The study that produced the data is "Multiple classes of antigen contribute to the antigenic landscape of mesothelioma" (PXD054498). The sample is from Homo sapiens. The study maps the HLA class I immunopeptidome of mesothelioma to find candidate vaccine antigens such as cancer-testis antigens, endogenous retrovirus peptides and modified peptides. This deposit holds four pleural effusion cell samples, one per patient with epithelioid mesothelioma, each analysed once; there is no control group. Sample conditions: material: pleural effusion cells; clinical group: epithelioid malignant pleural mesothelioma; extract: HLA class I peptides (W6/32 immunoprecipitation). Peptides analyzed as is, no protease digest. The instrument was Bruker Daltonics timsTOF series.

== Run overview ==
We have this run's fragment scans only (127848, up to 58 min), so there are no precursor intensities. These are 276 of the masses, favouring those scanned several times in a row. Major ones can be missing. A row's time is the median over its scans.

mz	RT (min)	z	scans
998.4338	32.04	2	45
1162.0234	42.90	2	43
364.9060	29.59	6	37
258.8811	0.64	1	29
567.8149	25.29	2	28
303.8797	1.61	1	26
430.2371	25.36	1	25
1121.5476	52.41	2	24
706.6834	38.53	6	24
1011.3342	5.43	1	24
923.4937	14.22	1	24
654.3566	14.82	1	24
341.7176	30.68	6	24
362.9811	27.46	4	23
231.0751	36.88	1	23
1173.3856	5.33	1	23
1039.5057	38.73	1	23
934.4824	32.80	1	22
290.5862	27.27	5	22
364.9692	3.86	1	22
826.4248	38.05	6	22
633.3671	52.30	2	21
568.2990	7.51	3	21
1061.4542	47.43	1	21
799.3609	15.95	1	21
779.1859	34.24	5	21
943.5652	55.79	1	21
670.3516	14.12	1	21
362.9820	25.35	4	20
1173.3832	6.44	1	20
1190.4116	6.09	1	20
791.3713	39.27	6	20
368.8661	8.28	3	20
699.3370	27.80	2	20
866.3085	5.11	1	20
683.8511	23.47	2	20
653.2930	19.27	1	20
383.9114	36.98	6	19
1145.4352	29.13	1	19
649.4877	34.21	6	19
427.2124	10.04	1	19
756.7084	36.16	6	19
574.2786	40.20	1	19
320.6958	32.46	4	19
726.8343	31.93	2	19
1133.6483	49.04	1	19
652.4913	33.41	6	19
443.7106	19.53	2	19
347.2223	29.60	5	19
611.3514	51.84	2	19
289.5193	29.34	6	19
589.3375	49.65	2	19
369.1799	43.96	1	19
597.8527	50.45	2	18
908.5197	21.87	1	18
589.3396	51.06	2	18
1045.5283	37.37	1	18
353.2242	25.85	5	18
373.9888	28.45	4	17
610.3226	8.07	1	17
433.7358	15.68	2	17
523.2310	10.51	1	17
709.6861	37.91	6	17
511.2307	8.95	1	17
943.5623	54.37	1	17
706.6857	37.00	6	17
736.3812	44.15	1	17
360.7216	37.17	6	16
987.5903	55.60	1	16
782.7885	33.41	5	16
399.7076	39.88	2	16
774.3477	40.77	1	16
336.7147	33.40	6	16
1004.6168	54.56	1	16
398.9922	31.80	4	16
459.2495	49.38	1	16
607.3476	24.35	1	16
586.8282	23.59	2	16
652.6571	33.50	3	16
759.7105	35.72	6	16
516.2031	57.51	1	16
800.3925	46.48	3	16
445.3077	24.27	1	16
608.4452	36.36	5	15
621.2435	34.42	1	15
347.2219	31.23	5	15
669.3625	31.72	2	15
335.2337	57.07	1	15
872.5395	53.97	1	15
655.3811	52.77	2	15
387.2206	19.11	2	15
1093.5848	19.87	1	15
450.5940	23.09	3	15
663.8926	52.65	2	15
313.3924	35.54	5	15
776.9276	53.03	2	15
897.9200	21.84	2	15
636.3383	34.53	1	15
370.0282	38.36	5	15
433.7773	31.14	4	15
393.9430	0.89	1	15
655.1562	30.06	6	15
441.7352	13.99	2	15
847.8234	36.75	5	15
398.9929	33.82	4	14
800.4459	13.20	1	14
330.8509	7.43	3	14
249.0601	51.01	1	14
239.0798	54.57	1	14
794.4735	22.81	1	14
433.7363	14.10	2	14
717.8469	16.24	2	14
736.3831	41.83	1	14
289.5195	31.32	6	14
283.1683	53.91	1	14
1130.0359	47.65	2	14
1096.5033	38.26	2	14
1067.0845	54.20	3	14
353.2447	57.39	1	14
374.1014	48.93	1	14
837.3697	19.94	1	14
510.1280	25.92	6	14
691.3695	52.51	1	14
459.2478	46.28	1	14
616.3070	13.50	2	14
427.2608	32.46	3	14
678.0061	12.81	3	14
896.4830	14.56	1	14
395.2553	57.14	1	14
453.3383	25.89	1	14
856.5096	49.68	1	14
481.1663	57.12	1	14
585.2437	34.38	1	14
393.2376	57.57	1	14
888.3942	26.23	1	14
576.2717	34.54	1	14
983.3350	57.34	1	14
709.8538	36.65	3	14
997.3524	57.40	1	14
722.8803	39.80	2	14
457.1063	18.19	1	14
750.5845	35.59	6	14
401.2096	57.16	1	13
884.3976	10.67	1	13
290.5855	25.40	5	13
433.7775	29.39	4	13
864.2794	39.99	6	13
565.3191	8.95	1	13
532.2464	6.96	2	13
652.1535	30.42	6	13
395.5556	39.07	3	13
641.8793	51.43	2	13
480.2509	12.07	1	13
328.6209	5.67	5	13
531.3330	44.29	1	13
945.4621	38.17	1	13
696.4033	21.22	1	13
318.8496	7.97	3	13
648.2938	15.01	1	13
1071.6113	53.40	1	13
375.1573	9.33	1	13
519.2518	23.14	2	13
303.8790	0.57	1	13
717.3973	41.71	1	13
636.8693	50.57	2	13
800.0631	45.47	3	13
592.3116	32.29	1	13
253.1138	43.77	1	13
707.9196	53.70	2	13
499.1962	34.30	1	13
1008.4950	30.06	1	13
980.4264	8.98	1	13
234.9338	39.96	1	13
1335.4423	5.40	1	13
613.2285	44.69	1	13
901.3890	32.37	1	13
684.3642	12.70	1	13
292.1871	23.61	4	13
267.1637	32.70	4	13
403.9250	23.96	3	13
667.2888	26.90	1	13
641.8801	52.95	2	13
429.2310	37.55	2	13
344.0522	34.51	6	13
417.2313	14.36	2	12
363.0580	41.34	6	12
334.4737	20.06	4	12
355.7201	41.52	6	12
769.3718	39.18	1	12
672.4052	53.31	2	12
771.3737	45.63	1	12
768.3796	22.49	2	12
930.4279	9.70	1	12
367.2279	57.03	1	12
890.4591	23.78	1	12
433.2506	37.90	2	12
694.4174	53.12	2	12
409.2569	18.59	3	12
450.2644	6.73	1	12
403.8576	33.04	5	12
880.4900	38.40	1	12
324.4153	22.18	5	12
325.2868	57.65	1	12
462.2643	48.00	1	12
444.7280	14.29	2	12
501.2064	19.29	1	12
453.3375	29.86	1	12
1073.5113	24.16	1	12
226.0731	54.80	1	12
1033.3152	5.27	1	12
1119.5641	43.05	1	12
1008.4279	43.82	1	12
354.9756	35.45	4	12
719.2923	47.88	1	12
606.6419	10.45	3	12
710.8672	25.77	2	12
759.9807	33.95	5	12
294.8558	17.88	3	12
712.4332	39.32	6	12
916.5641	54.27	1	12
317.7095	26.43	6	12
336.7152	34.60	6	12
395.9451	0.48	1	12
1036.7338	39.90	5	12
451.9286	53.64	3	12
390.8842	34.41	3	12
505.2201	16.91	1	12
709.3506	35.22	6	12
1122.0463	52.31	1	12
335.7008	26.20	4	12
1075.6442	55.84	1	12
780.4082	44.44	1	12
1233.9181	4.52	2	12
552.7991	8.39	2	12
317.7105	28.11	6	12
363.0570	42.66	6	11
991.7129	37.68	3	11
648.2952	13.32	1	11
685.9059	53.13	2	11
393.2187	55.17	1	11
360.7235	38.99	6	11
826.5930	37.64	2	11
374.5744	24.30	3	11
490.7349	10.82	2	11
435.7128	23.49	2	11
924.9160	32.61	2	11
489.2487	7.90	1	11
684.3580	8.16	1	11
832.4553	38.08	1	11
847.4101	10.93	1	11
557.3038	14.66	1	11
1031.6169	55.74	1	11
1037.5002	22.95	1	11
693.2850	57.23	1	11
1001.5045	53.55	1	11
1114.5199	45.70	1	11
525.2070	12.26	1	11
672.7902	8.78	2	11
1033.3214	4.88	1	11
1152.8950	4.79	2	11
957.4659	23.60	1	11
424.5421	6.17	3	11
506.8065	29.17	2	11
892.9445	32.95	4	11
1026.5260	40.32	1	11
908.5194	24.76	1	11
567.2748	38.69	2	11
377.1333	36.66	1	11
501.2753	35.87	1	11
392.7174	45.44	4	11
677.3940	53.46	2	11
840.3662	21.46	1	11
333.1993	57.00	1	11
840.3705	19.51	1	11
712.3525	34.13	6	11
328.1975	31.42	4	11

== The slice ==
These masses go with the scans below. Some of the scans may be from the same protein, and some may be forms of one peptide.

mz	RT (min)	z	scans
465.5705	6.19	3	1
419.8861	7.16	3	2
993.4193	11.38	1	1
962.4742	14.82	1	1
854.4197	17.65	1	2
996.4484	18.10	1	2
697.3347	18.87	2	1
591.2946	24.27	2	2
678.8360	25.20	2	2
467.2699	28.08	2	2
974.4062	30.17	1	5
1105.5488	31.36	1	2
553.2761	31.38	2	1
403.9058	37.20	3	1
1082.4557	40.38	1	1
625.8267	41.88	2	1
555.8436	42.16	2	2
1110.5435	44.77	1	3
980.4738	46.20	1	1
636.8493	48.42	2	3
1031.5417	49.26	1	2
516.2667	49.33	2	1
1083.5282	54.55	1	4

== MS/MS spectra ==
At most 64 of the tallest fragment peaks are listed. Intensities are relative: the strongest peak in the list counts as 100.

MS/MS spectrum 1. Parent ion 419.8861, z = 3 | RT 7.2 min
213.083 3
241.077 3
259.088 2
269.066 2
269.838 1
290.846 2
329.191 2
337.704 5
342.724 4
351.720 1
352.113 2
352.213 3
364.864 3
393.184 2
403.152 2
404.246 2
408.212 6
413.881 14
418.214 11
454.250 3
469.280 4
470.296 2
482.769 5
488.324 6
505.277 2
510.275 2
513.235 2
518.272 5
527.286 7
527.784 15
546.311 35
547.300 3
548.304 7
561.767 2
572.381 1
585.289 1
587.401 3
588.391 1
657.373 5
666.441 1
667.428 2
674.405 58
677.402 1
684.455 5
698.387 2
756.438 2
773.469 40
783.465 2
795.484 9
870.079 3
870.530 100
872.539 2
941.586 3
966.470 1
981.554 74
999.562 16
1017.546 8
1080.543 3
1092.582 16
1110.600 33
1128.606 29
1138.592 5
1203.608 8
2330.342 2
What it could be: {"EEEPVKKRGW": "firm"}
Source protein: SWI/SNF-related matrix-associated actin-dependent regulator of chromatin subfamily E member 1-related (HMG20B, Q9P0W2)
Ions assigned:
870.53: y7
981.55: y8-H2O
674.41: y5
773.47: y6
546.31: y4
1110.60: y9-H2O
1128.61: y9
999.56: y8
413.88: precursor-H2O+++
418.21: y3
527.29: b9++
657.37: y5-NH3
337.70: y5++
518.27: b9-H2O++
241.08: b2-H2O
290.85: y7+++
329.19: y5-NH3++
259.09: b2
756.44: y6-NH3
666.44: internal-PVKKRG

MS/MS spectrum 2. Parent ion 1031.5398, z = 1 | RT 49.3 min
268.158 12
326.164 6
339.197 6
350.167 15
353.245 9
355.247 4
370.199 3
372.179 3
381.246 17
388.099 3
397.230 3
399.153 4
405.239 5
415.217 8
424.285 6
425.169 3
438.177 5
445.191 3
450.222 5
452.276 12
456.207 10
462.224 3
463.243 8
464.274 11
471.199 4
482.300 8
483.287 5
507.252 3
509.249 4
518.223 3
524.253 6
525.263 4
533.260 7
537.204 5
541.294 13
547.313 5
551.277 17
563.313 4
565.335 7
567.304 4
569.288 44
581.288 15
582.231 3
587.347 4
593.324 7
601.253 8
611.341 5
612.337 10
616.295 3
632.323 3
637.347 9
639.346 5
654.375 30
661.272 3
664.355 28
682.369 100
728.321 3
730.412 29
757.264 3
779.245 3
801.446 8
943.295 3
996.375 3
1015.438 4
What it could be: {"TEAPGLIPSF": "firm"}
Source protein: Ubiquilin-2 (UBQLN2, Q9UHD9)
Ions assigned:
682.37: b7
569.29: b6
654.38: a7
730.41: y7
664.36: b7-H2O
551.28: b6-H2O
381.25: internal-PGLI
350.17: y3
541.29: a6
456.21: b5
801.45: y8
463.24: y4
565.34: internal-PGLIPS
339.20: internal-APGL

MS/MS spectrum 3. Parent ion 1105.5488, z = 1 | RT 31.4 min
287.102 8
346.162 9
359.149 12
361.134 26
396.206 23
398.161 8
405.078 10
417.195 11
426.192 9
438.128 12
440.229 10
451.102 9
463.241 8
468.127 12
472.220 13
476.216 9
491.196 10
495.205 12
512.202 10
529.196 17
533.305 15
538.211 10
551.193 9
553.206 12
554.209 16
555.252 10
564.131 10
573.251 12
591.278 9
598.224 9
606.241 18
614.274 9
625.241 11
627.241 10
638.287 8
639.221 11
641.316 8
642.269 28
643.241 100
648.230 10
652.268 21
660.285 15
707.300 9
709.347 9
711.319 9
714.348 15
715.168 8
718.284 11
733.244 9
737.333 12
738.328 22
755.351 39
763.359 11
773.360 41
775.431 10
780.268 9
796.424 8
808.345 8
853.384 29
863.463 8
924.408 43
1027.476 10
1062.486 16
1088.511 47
What it could be: {"NESIESIKW": "firm"}
Source protein: Leucine rich adaptor protein 1-like (LURAP1L, Q8IV03)
Ions assigned:
643.24: b6-NH3
1088.51: precursor-NH3
773.36: b7
755.35: b7-H2O
642.27: b6-H2O
533.31: y4
660.29: b6
573.25: b5
417.20: internal-SIES
775.43: y6
555.25: b5-H2O
426.19: b4-H2O

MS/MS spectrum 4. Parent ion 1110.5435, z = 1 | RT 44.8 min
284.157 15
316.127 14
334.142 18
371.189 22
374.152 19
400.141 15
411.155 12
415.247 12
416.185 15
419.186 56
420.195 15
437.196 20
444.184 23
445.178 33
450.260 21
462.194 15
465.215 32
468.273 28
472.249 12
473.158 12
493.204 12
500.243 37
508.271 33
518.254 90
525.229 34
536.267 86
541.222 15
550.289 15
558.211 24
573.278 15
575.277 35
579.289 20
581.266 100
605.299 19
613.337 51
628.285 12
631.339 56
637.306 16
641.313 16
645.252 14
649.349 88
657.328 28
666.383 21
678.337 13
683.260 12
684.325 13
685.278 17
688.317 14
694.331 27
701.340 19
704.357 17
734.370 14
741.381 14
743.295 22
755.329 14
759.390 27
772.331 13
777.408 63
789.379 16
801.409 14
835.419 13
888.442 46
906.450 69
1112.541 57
What it could be: {"AYTTVLQEW": "firm"}
Source protein: KN motif and ankyrin repeat domain-containing protein 2 (KANK2, Q63ZY3)
Ions assigned:
518.25: b5-H2O
649.35: b6
536.27: b5
906.45: b8
777.41: b7
631.34: b6-H2O
419.19: b4-H2O
888.44: b8-H2O
575.28: y4
508.27: a5
759.39: b7-H2O
444.18: y3-H2O
371.19: internal-LQE
437.20: b4
462.19: y3
420.20: b4-H2O M+1
316.13: y2-H2O
415.25: internal-TTVL

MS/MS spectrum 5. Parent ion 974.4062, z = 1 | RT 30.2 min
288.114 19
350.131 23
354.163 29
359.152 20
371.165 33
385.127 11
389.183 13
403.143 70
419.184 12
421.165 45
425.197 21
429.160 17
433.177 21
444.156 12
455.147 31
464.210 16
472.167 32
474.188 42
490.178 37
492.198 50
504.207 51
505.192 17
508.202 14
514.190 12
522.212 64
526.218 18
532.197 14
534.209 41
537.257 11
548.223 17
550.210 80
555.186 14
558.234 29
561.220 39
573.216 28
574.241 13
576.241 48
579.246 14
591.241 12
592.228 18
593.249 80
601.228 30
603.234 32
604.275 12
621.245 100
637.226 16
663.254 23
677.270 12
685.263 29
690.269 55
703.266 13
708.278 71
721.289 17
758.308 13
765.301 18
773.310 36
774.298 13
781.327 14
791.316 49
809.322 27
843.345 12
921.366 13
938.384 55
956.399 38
What it could be: {"AESDFASTF": "firm"}
Source protein: COP9 signalosome complex subunit 7a (COPS7A, Q9UBW8)
Ions assigned:
621.25: b6
593.25: a6
550.21: b5
708.28: b7
403.14: b4
522.21: a5
690.27: b7-H2O
791.32: b8-H2O
421.17: internal-SDFA
956.40: precursor-H2O
603.23: b6-H2O
354.16: y3
809.32: b8
350.13: internal-SDF
425.20: y4
288.11: b3
781.33: a8
532.20: b5-H2O
385.13: b4-H2O

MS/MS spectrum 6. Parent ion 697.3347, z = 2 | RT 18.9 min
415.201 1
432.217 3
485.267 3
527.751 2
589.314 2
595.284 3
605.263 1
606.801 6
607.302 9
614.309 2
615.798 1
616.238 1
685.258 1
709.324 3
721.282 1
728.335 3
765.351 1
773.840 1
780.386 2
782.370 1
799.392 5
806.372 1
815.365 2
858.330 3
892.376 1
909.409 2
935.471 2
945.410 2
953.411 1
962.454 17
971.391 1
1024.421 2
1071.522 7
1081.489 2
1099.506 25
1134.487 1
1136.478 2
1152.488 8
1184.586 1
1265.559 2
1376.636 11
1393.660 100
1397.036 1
What it could be: {"KLQDEANYHLY": "firm"}
Source protein: Receptor-interacting serine/threonine-protein kinase 1 (RIPK1, Q13546)
Ions assigned:
1393.66: precursor
1099.51: b9
962.45: b8
1152.49: y9
1071.52: a9
606.80: b10++
799.39: b7
432.22: y3
709.32: y5
595.28: y4
485.27: b4
1024.42: y8
909.41: y7
1081.49: b9-H2O
1265.56: y10
945.41: b8-NH3
614.31: b5
1134.49: y9-H2O
782.37: b7-NH3
892.38: y7-NH3

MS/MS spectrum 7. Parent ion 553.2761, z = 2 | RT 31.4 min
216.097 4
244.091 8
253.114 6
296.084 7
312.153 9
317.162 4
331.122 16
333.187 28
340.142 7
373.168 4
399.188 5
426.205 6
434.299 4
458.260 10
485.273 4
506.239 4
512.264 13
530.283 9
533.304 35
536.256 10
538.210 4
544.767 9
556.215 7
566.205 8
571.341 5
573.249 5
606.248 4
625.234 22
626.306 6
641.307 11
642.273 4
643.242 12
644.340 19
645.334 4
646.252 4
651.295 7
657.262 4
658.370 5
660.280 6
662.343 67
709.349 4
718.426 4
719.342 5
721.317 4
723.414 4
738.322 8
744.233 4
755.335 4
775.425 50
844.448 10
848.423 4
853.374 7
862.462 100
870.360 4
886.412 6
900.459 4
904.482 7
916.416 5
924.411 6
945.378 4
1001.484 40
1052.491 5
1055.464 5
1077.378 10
Same neutral mass as scan 3, in a different charge state and at about the same time. The peaks in common include scan 3's b5, b6, y4 and y6.
What it could be: {"NESIESIKW": "firm"}
Source protein: Leucine rich adaptor protein 1-like (LURAP1L, Q8IV03)
Ions assigned:
862.46: y7
662.34: y5
775.43: y6
533.30: y4
333.19: y2
644.34: y5-H2O
331.12: b3
643.24: b6-NH3
844.45: y7-H2O
458.26: internal-ESIK
544.77: precursor-NH3++
244.09: b2
556.22: b5-NH3
660.28: b6
573.25: b5
645.33: y5-H2O M+1
642.27: b6-H2O
216.10: a2

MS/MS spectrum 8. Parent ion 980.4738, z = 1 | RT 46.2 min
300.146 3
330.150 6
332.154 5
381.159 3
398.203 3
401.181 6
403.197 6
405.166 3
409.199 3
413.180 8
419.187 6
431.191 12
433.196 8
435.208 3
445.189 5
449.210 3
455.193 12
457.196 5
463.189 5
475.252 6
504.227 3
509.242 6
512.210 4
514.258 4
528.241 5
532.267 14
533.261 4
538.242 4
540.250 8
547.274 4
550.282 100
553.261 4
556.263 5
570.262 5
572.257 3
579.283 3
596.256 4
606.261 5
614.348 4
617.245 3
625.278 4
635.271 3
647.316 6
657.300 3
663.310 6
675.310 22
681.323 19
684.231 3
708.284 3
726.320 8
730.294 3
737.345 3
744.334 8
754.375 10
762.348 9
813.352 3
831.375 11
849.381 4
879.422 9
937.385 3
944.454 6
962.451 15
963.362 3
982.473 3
What it could be: {"TPTMPFSSL": "firm"}
Source protein: Receptor-interacting serine/threonine-protein kinase 1 (RIPK1, Q13546)
Ions assigned:
550.28: y5
675.31: b6
681.32: y6
962.45: precursor-H2O
532.27: y5-H2O
431.19: b4
831.38: b8-H2O
762.35: b7
879.42: y8
413.18: b4-H2O
744.33: b7-H2O
647.32: a6
419.19: internal-PFSS
403.20: a4
330.15: internal-PTM
663.31: y6-H2O
528.24: b5
332.15: internal-PFS
849.38: b8
533.26: y5-H2O M+1
657.30: b6-H2O

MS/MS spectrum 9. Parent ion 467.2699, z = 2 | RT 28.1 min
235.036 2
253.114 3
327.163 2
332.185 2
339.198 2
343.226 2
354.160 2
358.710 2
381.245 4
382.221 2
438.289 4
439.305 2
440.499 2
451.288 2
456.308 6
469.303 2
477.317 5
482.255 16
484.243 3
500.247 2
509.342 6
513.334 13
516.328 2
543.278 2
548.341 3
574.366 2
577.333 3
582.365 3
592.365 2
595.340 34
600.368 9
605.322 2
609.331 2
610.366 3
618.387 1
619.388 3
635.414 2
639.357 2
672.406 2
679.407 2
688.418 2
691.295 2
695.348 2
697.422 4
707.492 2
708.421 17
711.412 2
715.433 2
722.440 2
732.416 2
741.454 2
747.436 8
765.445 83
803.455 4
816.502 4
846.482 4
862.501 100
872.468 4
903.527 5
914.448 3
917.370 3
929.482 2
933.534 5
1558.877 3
What it could be: {"APGLIKTSF": "firm"}
Source protein: Putative dehydrogenase/reductase SDR family member 4-like 1 (DHRS4L1, P0CG22) (or a close relative)
Ions assigned:
862.50: y8
765.45: y7
595.34: y5
708.42: y6
482.26: y4
747.44: y7-H2O
509.34: internal-PGLIK
456.31: internal-LIKT
933.53: precursor
381.25: internal-PGLI
253.11: y2
577.33: y5-H2O
343.23: internal-IKT
339.20: b4
354.16: y3

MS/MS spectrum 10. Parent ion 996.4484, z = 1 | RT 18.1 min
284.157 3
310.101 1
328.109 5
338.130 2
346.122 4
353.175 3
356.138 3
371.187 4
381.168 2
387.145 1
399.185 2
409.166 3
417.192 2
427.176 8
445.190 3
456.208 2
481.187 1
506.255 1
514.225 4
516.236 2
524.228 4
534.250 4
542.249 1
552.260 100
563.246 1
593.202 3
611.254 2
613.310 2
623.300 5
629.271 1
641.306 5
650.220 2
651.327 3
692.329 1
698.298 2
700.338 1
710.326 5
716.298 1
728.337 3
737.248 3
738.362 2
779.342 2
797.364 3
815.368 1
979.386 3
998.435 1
What it could be: {"EESVPVSSY": "firm"}
Source protein: Uncharacterized aarF domain-containing protein kinase 2 (ADCK2, Q7Z695)
Ions assigned:
552.26: y5
427.18: b4-H2O
623.30: b6-H2O
641.31: b6
710.33: b7-H2O
534.25: y5-H2O
346.12: b3
524.23: b5-H2O
371.19: internal-PVSS
651.33: y6
445.19: b4
728.34: b7
797.36: b8-H2O
356.14: y3
284.16: internal-SVP
417.19: a4
338.13: y3-H2O
738.36: y7
613.31: a6
700.34: a7
815.37: b8
542.25: b5

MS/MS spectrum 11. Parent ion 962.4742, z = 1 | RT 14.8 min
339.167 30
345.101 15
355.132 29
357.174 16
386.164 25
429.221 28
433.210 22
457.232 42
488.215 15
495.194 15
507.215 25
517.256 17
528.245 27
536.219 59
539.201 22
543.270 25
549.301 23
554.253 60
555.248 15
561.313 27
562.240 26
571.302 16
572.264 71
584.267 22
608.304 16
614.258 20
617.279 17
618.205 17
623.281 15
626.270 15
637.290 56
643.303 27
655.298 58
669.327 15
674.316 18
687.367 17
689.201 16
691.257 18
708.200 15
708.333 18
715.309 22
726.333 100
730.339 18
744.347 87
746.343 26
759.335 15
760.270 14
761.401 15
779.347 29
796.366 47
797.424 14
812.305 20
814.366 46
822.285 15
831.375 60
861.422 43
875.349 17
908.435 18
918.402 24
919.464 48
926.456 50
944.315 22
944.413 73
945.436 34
What it could be: {"TPSAAGSTASL": "firm"}
Source protein: KN motif and ankyrin repeat domain-containing protein 2 (KANK2, Q63ZY3)
Ions assigned:
726.33: b9-H2O
744.35: b9
572.26: b7
554.25: b7-H2O
831.38: b10
655.30: b8-H2O
861.42: y10
945.44: precursor-NH3
517.26: y6-H2O
357.17: b4
555.25: b7-H2O M+1

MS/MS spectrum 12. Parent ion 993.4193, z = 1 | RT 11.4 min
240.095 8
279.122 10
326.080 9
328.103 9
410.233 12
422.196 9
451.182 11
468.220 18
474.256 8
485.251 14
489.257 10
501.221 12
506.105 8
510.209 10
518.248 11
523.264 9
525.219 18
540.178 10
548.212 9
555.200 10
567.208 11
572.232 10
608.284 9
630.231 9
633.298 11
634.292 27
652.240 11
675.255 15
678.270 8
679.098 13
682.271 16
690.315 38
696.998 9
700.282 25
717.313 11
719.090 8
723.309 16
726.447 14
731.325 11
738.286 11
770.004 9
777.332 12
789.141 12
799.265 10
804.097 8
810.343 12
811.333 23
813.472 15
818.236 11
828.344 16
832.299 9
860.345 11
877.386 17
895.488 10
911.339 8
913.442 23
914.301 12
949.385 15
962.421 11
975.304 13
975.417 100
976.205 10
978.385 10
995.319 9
What it could be: {"SESGPNQQF": "firm"}
Source protein: Ubiquilin-2 (UBQLN2, Q9UHD9)
Ions assigned:
975.42: precursor-H2O
690.32: y6
700.28: b7
811.33: b8-NH3
468.22: internal-PNQQ
828.34: b8
682.27: b7-H2O
810.34: b8-H2O
777.33: y7
633.30: y5
555.20: b6-NH3
572.23: b6
422.20: y3

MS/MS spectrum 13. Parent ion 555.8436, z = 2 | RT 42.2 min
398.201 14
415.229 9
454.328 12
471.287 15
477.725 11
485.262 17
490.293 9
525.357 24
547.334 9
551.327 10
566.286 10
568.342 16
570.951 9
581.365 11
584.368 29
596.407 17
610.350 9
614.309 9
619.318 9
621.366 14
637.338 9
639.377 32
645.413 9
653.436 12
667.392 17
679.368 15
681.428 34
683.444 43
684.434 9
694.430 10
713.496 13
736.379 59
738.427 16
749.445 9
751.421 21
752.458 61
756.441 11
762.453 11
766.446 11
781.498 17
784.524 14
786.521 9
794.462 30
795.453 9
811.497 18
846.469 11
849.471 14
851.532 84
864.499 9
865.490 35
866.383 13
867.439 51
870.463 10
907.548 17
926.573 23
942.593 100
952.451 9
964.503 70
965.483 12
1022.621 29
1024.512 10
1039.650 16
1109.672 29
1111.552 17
What it could be: {"APSAAKLLVQL": "firm"}
Source protein: Probable E3 ubiquitin-protein ligase HERC1 (HERC1, Q15751)
Ions assigned:
942.59: y9
851.53: b9
752.46: b8
639.38: b7
1022.62: y10-NH3
568.34: internal-PSAAKL
1039.65: y10
784.52: y7
398.20: b5
621.37: b7-H2O
713.50: y6
490.29: b10++
547.33: precursor-NH3++

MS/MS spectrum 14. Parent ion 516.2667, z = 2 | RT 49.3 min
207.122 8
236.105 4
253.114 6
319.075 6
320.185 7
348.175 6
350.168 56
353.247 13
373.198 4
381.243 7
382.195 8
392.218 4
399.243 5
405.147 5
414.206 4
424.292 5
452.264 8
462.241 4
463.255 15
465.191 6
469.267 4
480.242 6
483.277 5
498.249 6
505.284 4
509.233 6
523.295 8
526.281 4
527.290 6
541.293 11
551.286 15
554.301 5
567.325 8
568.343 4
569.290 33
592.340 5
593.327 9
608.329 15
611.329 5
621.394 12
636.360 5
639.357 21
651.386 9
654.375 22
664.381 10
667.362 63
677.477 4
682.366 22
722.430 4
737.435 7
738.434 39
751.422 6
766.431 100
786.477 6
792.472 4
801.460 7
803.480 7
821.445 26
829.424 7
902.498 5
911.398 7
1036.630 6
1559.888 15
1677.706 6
Same neutral mass as scan 2, at another charge and at about the same time. The peaks in common include that scan's b6, b7, y3, y4 and y8.
What it could be: {"TEAPGLIPSF": "tentative", "VDGSPLLPSF": "speculative"}
The fragments do not clearly separate these candidates.
Source protein: Ubiquilin-2 (UBQLN2, Q9UHD9), if the peptide is right
Ions assigned (top candidate):
350.17: y3
569.29: b6
654.38: a7
682.37: b7
551.29: b6-H2O
463.26: y4
541.29: a6
664.38: b7-H2O
801.46: y8
381.24: internal-PGLI
253.11: y2

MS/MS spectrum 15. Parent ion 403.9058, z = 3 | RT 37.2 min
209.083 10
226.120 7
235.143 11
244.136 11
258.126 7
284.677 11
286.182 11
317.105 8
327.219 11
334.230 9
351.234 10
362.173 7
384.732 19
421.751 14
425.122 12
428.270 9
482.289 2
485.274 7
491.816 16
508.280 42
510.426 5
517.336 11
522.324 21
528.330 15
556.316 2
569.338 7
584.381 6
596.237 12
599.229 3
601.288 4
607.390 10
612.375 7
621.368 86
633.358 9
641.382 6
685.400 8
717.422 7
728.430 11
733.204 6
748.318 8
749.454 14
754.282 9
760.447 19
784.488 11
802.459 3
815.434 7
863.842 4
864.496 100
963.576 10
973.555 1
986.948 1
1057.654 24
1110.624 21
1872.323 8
What it could be: {"VFVDKLVSRF": "good"}
Source protein: Transmembrane protein 131 (TMEM131, Q92545)
Ions assigned:
864.50: y7
621.37: y5
508.28: y4
1110.62: y9
749.45: y6
784.49: b7-NH3
244.14: internal-SR
963.58: y8
685.40: b6-NH3
362.17: internal-FVD
482.29: y8++

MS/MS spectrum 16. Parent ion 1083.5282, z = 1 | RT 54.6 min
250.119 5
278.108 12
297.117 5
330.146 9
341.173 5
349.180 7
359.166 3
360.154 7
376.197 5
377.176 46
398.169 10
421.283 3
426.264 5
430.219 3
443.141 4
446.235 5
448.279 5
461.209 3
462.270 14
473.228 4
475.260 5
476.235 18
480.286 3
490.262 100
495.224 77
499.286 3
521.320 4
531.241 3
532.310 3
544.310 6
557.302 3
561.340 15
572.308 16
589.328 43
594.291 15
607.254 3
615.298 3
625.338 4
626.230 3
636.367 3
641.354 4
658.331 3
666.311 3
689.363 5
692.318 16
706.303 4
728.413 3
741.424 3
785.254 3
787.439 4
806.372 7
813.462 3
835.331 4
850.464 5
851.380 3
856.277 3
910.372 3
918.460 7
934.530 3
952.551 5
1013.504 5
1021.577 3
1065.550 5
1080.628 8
What it could be: {"NYVLVPTMF": "good"}
Source protein: Calpain-6 (CAPN6, Q9Y6Q1)
Ions assigned:
490.26: b4
495.22: y4
377.18: b3
589.33: b5
572.31: b5-NH3
594.29: y5
561.34: a5
462.27: a4
278.11: b2
398.17: y3
330.15: internal-PTM
349.18: a3
918.46: b8
1065.55: precursor-H2O
250.12: a2
689.36: y6-H2O
297.12: y2
473.23: b4-NH3
787.44: b7

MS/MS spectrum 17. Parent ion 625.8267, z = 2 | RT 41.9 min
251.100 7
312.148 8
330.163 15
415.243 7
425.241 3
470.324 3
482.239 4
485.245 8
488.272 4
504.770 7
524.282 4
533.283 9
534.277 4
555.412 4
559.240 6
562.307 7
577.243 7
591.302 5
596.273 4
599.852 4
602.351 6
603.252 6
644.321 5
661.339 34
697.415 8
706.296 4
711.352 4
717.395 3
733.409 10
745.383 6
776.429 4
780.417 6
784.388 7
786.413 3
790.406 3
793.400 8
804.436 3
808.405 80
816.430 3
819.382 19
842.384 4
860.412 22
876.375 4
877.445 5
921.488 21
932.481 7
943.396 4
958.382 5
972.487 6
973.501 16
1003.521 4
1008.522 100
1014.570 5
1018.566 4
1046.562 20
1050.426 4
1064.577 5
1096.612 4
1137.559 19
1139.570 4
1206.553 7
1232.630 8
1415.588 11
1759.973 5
What it could be: {"LESLFQRTAW": "firm"}
Source protein: Eukaryotic translation initiation factor 2 subunit 1 (EIF2S1, P05198)
Ions assigned:
1008.52: y8
808.41: y6
661.34: y5
921.49: y7
1046.56: b9
1137.56: y9
330.16: b3
533.28: y4
312.15: b3-H2O
504.77: y8++
644.32: y5-NH3
534.28: y4 M+1
1018.57: a9
488.27: b8++
425.24: b4-H2O
790.41: y6-H2O

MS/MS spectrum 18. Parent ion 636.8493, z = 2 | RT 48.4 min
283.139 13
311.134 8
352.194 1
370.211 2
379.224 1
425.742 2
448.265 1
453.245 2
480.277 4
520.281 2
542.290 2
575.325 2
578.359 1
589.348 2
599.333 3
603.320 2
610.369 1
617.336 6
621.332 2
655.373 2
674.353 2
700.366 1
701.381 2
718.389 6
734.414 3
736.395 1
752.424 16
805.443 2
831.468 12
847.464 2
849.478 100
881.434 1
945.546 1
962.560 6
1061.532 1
What it could be: {"FYIPPLATHTI": "firm"}
Source protein: Membrane cofactor protein (CD46, P15529)
Ions assigned:
849.48: y8
752.42: y7
283.14: a2
831.47: y8-H2O
311.13: b2
617.34: internal-PPLATH
962.56: y9
480.28: internal-PPLAT
734.41: y7-H2O
520.28: internal-PLATH
542.29: y5
621.33: internal-PLATHT
655.37: y6
453.25: y4-H2O
352.19: y3-H2O

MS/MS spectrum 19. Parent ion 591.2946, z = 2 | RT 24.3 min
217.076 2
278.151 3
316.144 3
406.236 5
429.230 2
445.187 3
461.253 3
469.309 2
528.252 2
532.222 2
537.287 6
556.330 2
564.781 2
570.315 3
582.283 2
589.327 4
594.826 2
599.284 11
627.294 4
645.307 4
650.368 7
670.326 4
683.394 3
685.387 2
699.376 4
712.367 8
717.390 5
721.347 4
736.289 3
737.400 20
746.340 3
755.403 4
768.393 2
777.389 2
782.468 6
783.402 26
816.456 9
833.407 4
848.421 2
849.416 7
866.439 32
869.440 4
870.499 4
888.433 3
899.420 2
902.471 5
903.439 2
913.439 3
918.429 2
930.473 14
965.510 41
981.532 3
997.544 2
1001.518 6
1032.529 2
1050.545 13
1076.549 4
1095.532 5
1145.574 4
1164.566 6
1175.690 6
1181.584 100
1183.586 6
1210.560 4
What it could be: {"SEVESLMKKM": "firm"}
Source protein: Rho GTPase-activating protein 26 (ARHGAP26, Q9UNA1)
Ions assigned:
1181.58: precursor
965.51: y8
866.44: y7
737.40: y6
849.42: y7-NH3
650.37: y5
537.29: y4
627.29: b6-H2O
645.31: b6
1076.55: y9-H2O
316.14: b3
445.19: b4
278.15: y2
1032.53: b9
532.22: b5
429.23: internal-VESL
582.28: precursor-H2O++
848.42: y7-H2O
217.08: b2

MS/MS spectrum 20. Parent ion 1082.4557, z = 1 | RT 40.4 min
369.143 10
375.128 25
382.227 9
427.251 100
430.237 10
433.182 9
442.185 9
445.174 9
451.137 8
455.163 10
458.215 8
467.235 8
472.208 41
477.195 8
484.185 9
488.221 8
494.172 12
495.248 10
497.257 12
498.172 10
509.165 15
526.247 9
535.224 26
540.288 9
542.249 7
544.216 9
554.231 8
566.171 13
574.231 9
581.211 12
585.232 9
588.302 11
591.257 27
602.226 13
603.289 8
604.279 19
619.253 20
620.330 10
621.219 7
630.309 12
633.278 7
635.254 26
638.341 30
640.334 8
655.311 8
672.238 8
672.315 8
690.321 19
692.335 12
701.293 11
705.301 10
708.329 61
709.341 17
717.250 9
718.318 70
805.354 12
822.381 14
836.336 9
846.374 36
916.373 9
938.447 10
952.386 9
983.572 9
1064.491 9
What it could be: {"MENPFVQSM": "firm"}
Source protein: Ubiquilin-2 (UBQLN2, Q9UHD9) (or a close relative)
Ions assigned:
718.32: b6
708.33: y6
846.37: b7
591.26: a5
375.13: b3
619.25: b5
690.32: y6-H2O
709.34: y6 M+1
822.38: y7
602.23: b5-NH3
805.35: y7-NH3
701.29: b6-NH3
455.16: b4-NH3
916.37: b8-NH3

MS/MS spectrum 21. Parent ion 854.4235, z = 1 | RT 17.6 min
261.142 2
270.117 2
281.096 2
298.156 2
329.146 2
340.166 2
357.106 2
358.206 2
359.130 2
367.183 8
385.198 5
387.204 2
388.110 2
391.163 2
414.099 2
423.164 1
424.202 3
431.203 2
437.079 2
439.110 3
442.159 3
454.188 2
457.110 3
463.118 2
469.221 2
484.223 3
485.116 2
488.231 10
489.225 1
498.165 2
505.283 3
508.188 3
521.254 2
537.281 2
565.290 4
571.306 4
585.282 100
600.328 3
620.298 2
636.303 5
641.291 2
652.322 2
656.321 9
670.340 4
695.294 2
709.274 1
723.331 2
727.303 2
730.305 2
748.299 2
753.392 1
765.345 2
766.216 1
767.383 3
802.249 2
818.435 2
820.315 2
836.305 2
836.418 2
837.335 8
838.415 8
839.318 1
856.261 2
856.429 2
What it could be: {"TPAPPGDSL": "firm"}
Source protein: Echinoderm microtubule-associated protein-like 3 (EML3, Q32P44)
Ions assigned:
585.28: y6
488.23: y5
656.32: y7
367.18: b4
636.30: b7
836.42: precursor-H2O
454.19: internal-PPGDS
723.33: b8
521.25: b6
753.39: y8

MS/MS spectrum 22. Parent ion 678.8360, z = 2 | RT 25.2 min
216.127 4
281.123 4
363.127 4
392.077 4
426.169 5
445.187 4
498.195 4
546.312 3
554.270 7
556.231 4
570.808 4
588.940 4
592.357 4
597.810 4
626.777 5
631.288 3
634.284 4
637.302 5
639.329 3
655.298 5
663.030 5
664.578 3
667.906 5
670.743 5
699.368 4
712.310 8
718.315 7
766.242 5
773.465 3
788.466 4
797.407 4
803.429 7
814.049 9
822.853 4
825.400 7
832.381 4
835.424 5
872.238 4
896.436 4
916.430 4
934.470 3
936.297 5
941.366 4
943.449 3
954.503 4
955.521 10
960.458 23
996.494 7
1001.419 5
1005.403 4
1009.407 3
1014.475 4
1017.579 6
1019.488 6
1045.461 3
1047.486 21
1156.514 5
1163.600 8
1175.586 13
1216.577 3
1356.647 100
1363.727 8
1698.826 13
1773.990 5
What it could be: {"RWYPDLESKY": "good"}
Source protein: Zinc finger protein 780B (ZNF780B, Q9Y6R6)
Ions assigned:
1356.65: precursor
960.46: b7
1047.49: b8
1175.59: b9
718.32: b5
1019.49: a8
1014.48: y8
639.33: y5
943.45: b7-NH3
Another precursor seems to contribute: TEHSTVGLAQQW [z=2] - b5 556.23, b6 655.30, b8 825.40, b9 896.44

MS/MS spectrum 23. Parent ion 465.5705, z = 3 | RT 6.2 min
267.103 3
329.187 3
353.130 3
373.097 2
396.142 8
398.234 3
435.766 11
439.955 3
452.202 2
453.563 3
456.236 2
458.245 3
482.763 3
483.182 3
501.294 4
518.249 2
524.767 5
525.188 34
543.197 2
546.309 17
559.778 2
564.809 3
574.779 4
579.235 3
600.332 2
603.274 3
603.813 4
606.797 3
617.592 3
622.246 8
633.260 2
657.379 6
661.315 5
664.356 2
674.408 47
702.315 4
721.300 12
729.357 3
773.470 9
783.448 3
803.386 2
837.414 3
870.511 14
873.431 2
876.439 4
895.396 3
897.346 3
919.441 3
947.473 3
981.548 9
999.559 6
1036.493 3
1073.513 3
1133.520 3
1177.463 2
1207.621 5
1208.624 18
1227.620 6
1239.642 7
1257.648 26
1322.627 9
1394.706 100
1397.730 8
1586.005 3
Relative to scan 1, this peptide measures about 137.05 Da heavier. Shared peaks include scan 1's y4, y5, y6, y7 and y8. Shifted by that mass: that scan's b2 to 396.14 (b3 here).
What it could be: {"HEEEPVKKRGW": "firm"}
Source protein: SWI/SNF-related matrix-associated actin-dependent regulator of chromatin subfamily E member 1-related (HMG20B, Q9P0W2)
Ions assigned:
1394.71: precursor
674.41: y5
525.19: b4
1257.65: y10
546.31: y4
870.51: y7
721.30: b6
435.77: y7++
981.55: y8-H2O
773.47: y6
622.25: b5
396.14: b3
1239.64: y10-H2O
657.38: y5-NH3
999.56: y8
564.81: y9++
329.19: y5-NH3++
267.10: b2

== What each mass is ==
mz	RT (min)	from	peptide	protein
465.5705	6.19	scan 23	HEEEPVKKRGW	HMG20B
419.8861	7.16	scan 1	EEEPVKKRGW	HMG20B
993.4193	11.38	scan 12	SESGPNQQF	UBQLN2
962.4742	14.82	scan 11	TPSAAGSTASL	KANK2
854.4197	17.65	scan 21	TPAPPGDSL	EML3
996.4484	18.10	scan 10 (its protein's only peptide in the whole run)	EESVPVSSY	ADCK2 (rests on one peptide)
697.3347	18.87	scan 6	KLQDEANYHLY	RIPK1
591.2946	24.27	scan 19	SEVESLMKKM	ARHGAP26
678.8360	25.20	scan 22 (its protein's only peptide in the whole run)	RWYPDLESKY	ZNF780B (rests on one peptide)
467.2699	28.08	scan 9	APGLIKTSF	DHRS4L1 (or a close relative)
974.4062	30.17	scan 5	AESDFASTF	COPS7A
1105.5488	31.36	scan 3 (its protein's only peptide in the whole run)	NESIESIKW	LURAP1L (rests on one peptide)
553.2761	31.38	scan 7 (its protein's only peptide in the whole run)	NESIESIKW	LURAP1L (rests on one peptide)
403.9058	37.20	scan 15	VFVDKLVSRF	TMEM131
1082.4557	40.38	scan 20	MENPFVQSM	UBQLN2 (or a close relative)
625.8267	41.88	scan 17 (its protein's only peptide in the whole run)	LESLFQRTAW	EIF2S1 (rests on one peptide)
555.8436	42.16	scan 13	APSAAKLLVQL	HERC1
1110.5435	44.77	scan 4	AYTTVLQEW	KANK2
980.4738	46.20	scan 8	TPTMPFSSL	RIPK1
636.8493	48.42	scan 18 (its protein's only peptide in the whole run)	FYIPPLATHTI	CD46 (rests on one peptide)
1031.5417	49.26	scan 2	TEAPGLIPSF	UBQLN2
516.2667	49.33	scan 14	TEAPGLIPSF (uncertain)	UBQLN2, if the peptide is right
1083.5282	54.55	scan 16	NYVLVPTMF	CAPN6

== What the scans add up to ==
- Scans 1 and 23: 2 peptides of SWI/SNF-related matrix-associated actin-dependent regulator of chromatin subfamily E member 1-related (HMG20B, Q9P0W2). These scans cover residues 46-56 of its 317 residues.
- Scans 2, 12 and 20: 3 peptides of Ubiquilin-2 (UBQLN2, Q9UHD9). These scans cover residues 186-194, 467-476 and 551-559 of its 624 residues. 1 of the peptides could also come from a close relative. Scan 14 may belong here too.
- Scans 4 and 11: 2 peptides of KN motif and ankyrin repeat domain-containing protein 2 (KANK2, Q63ZY3). These scans cover residues 149-159 and 619-627 of its 851 residues.
- Scans 6 and 8: 2 peptides of Receptor-interacting serine/threonine-protein kinase 1 (RIPK1, Q13546). These scans cover residues 377-387 and 514-522 of its 671 residues.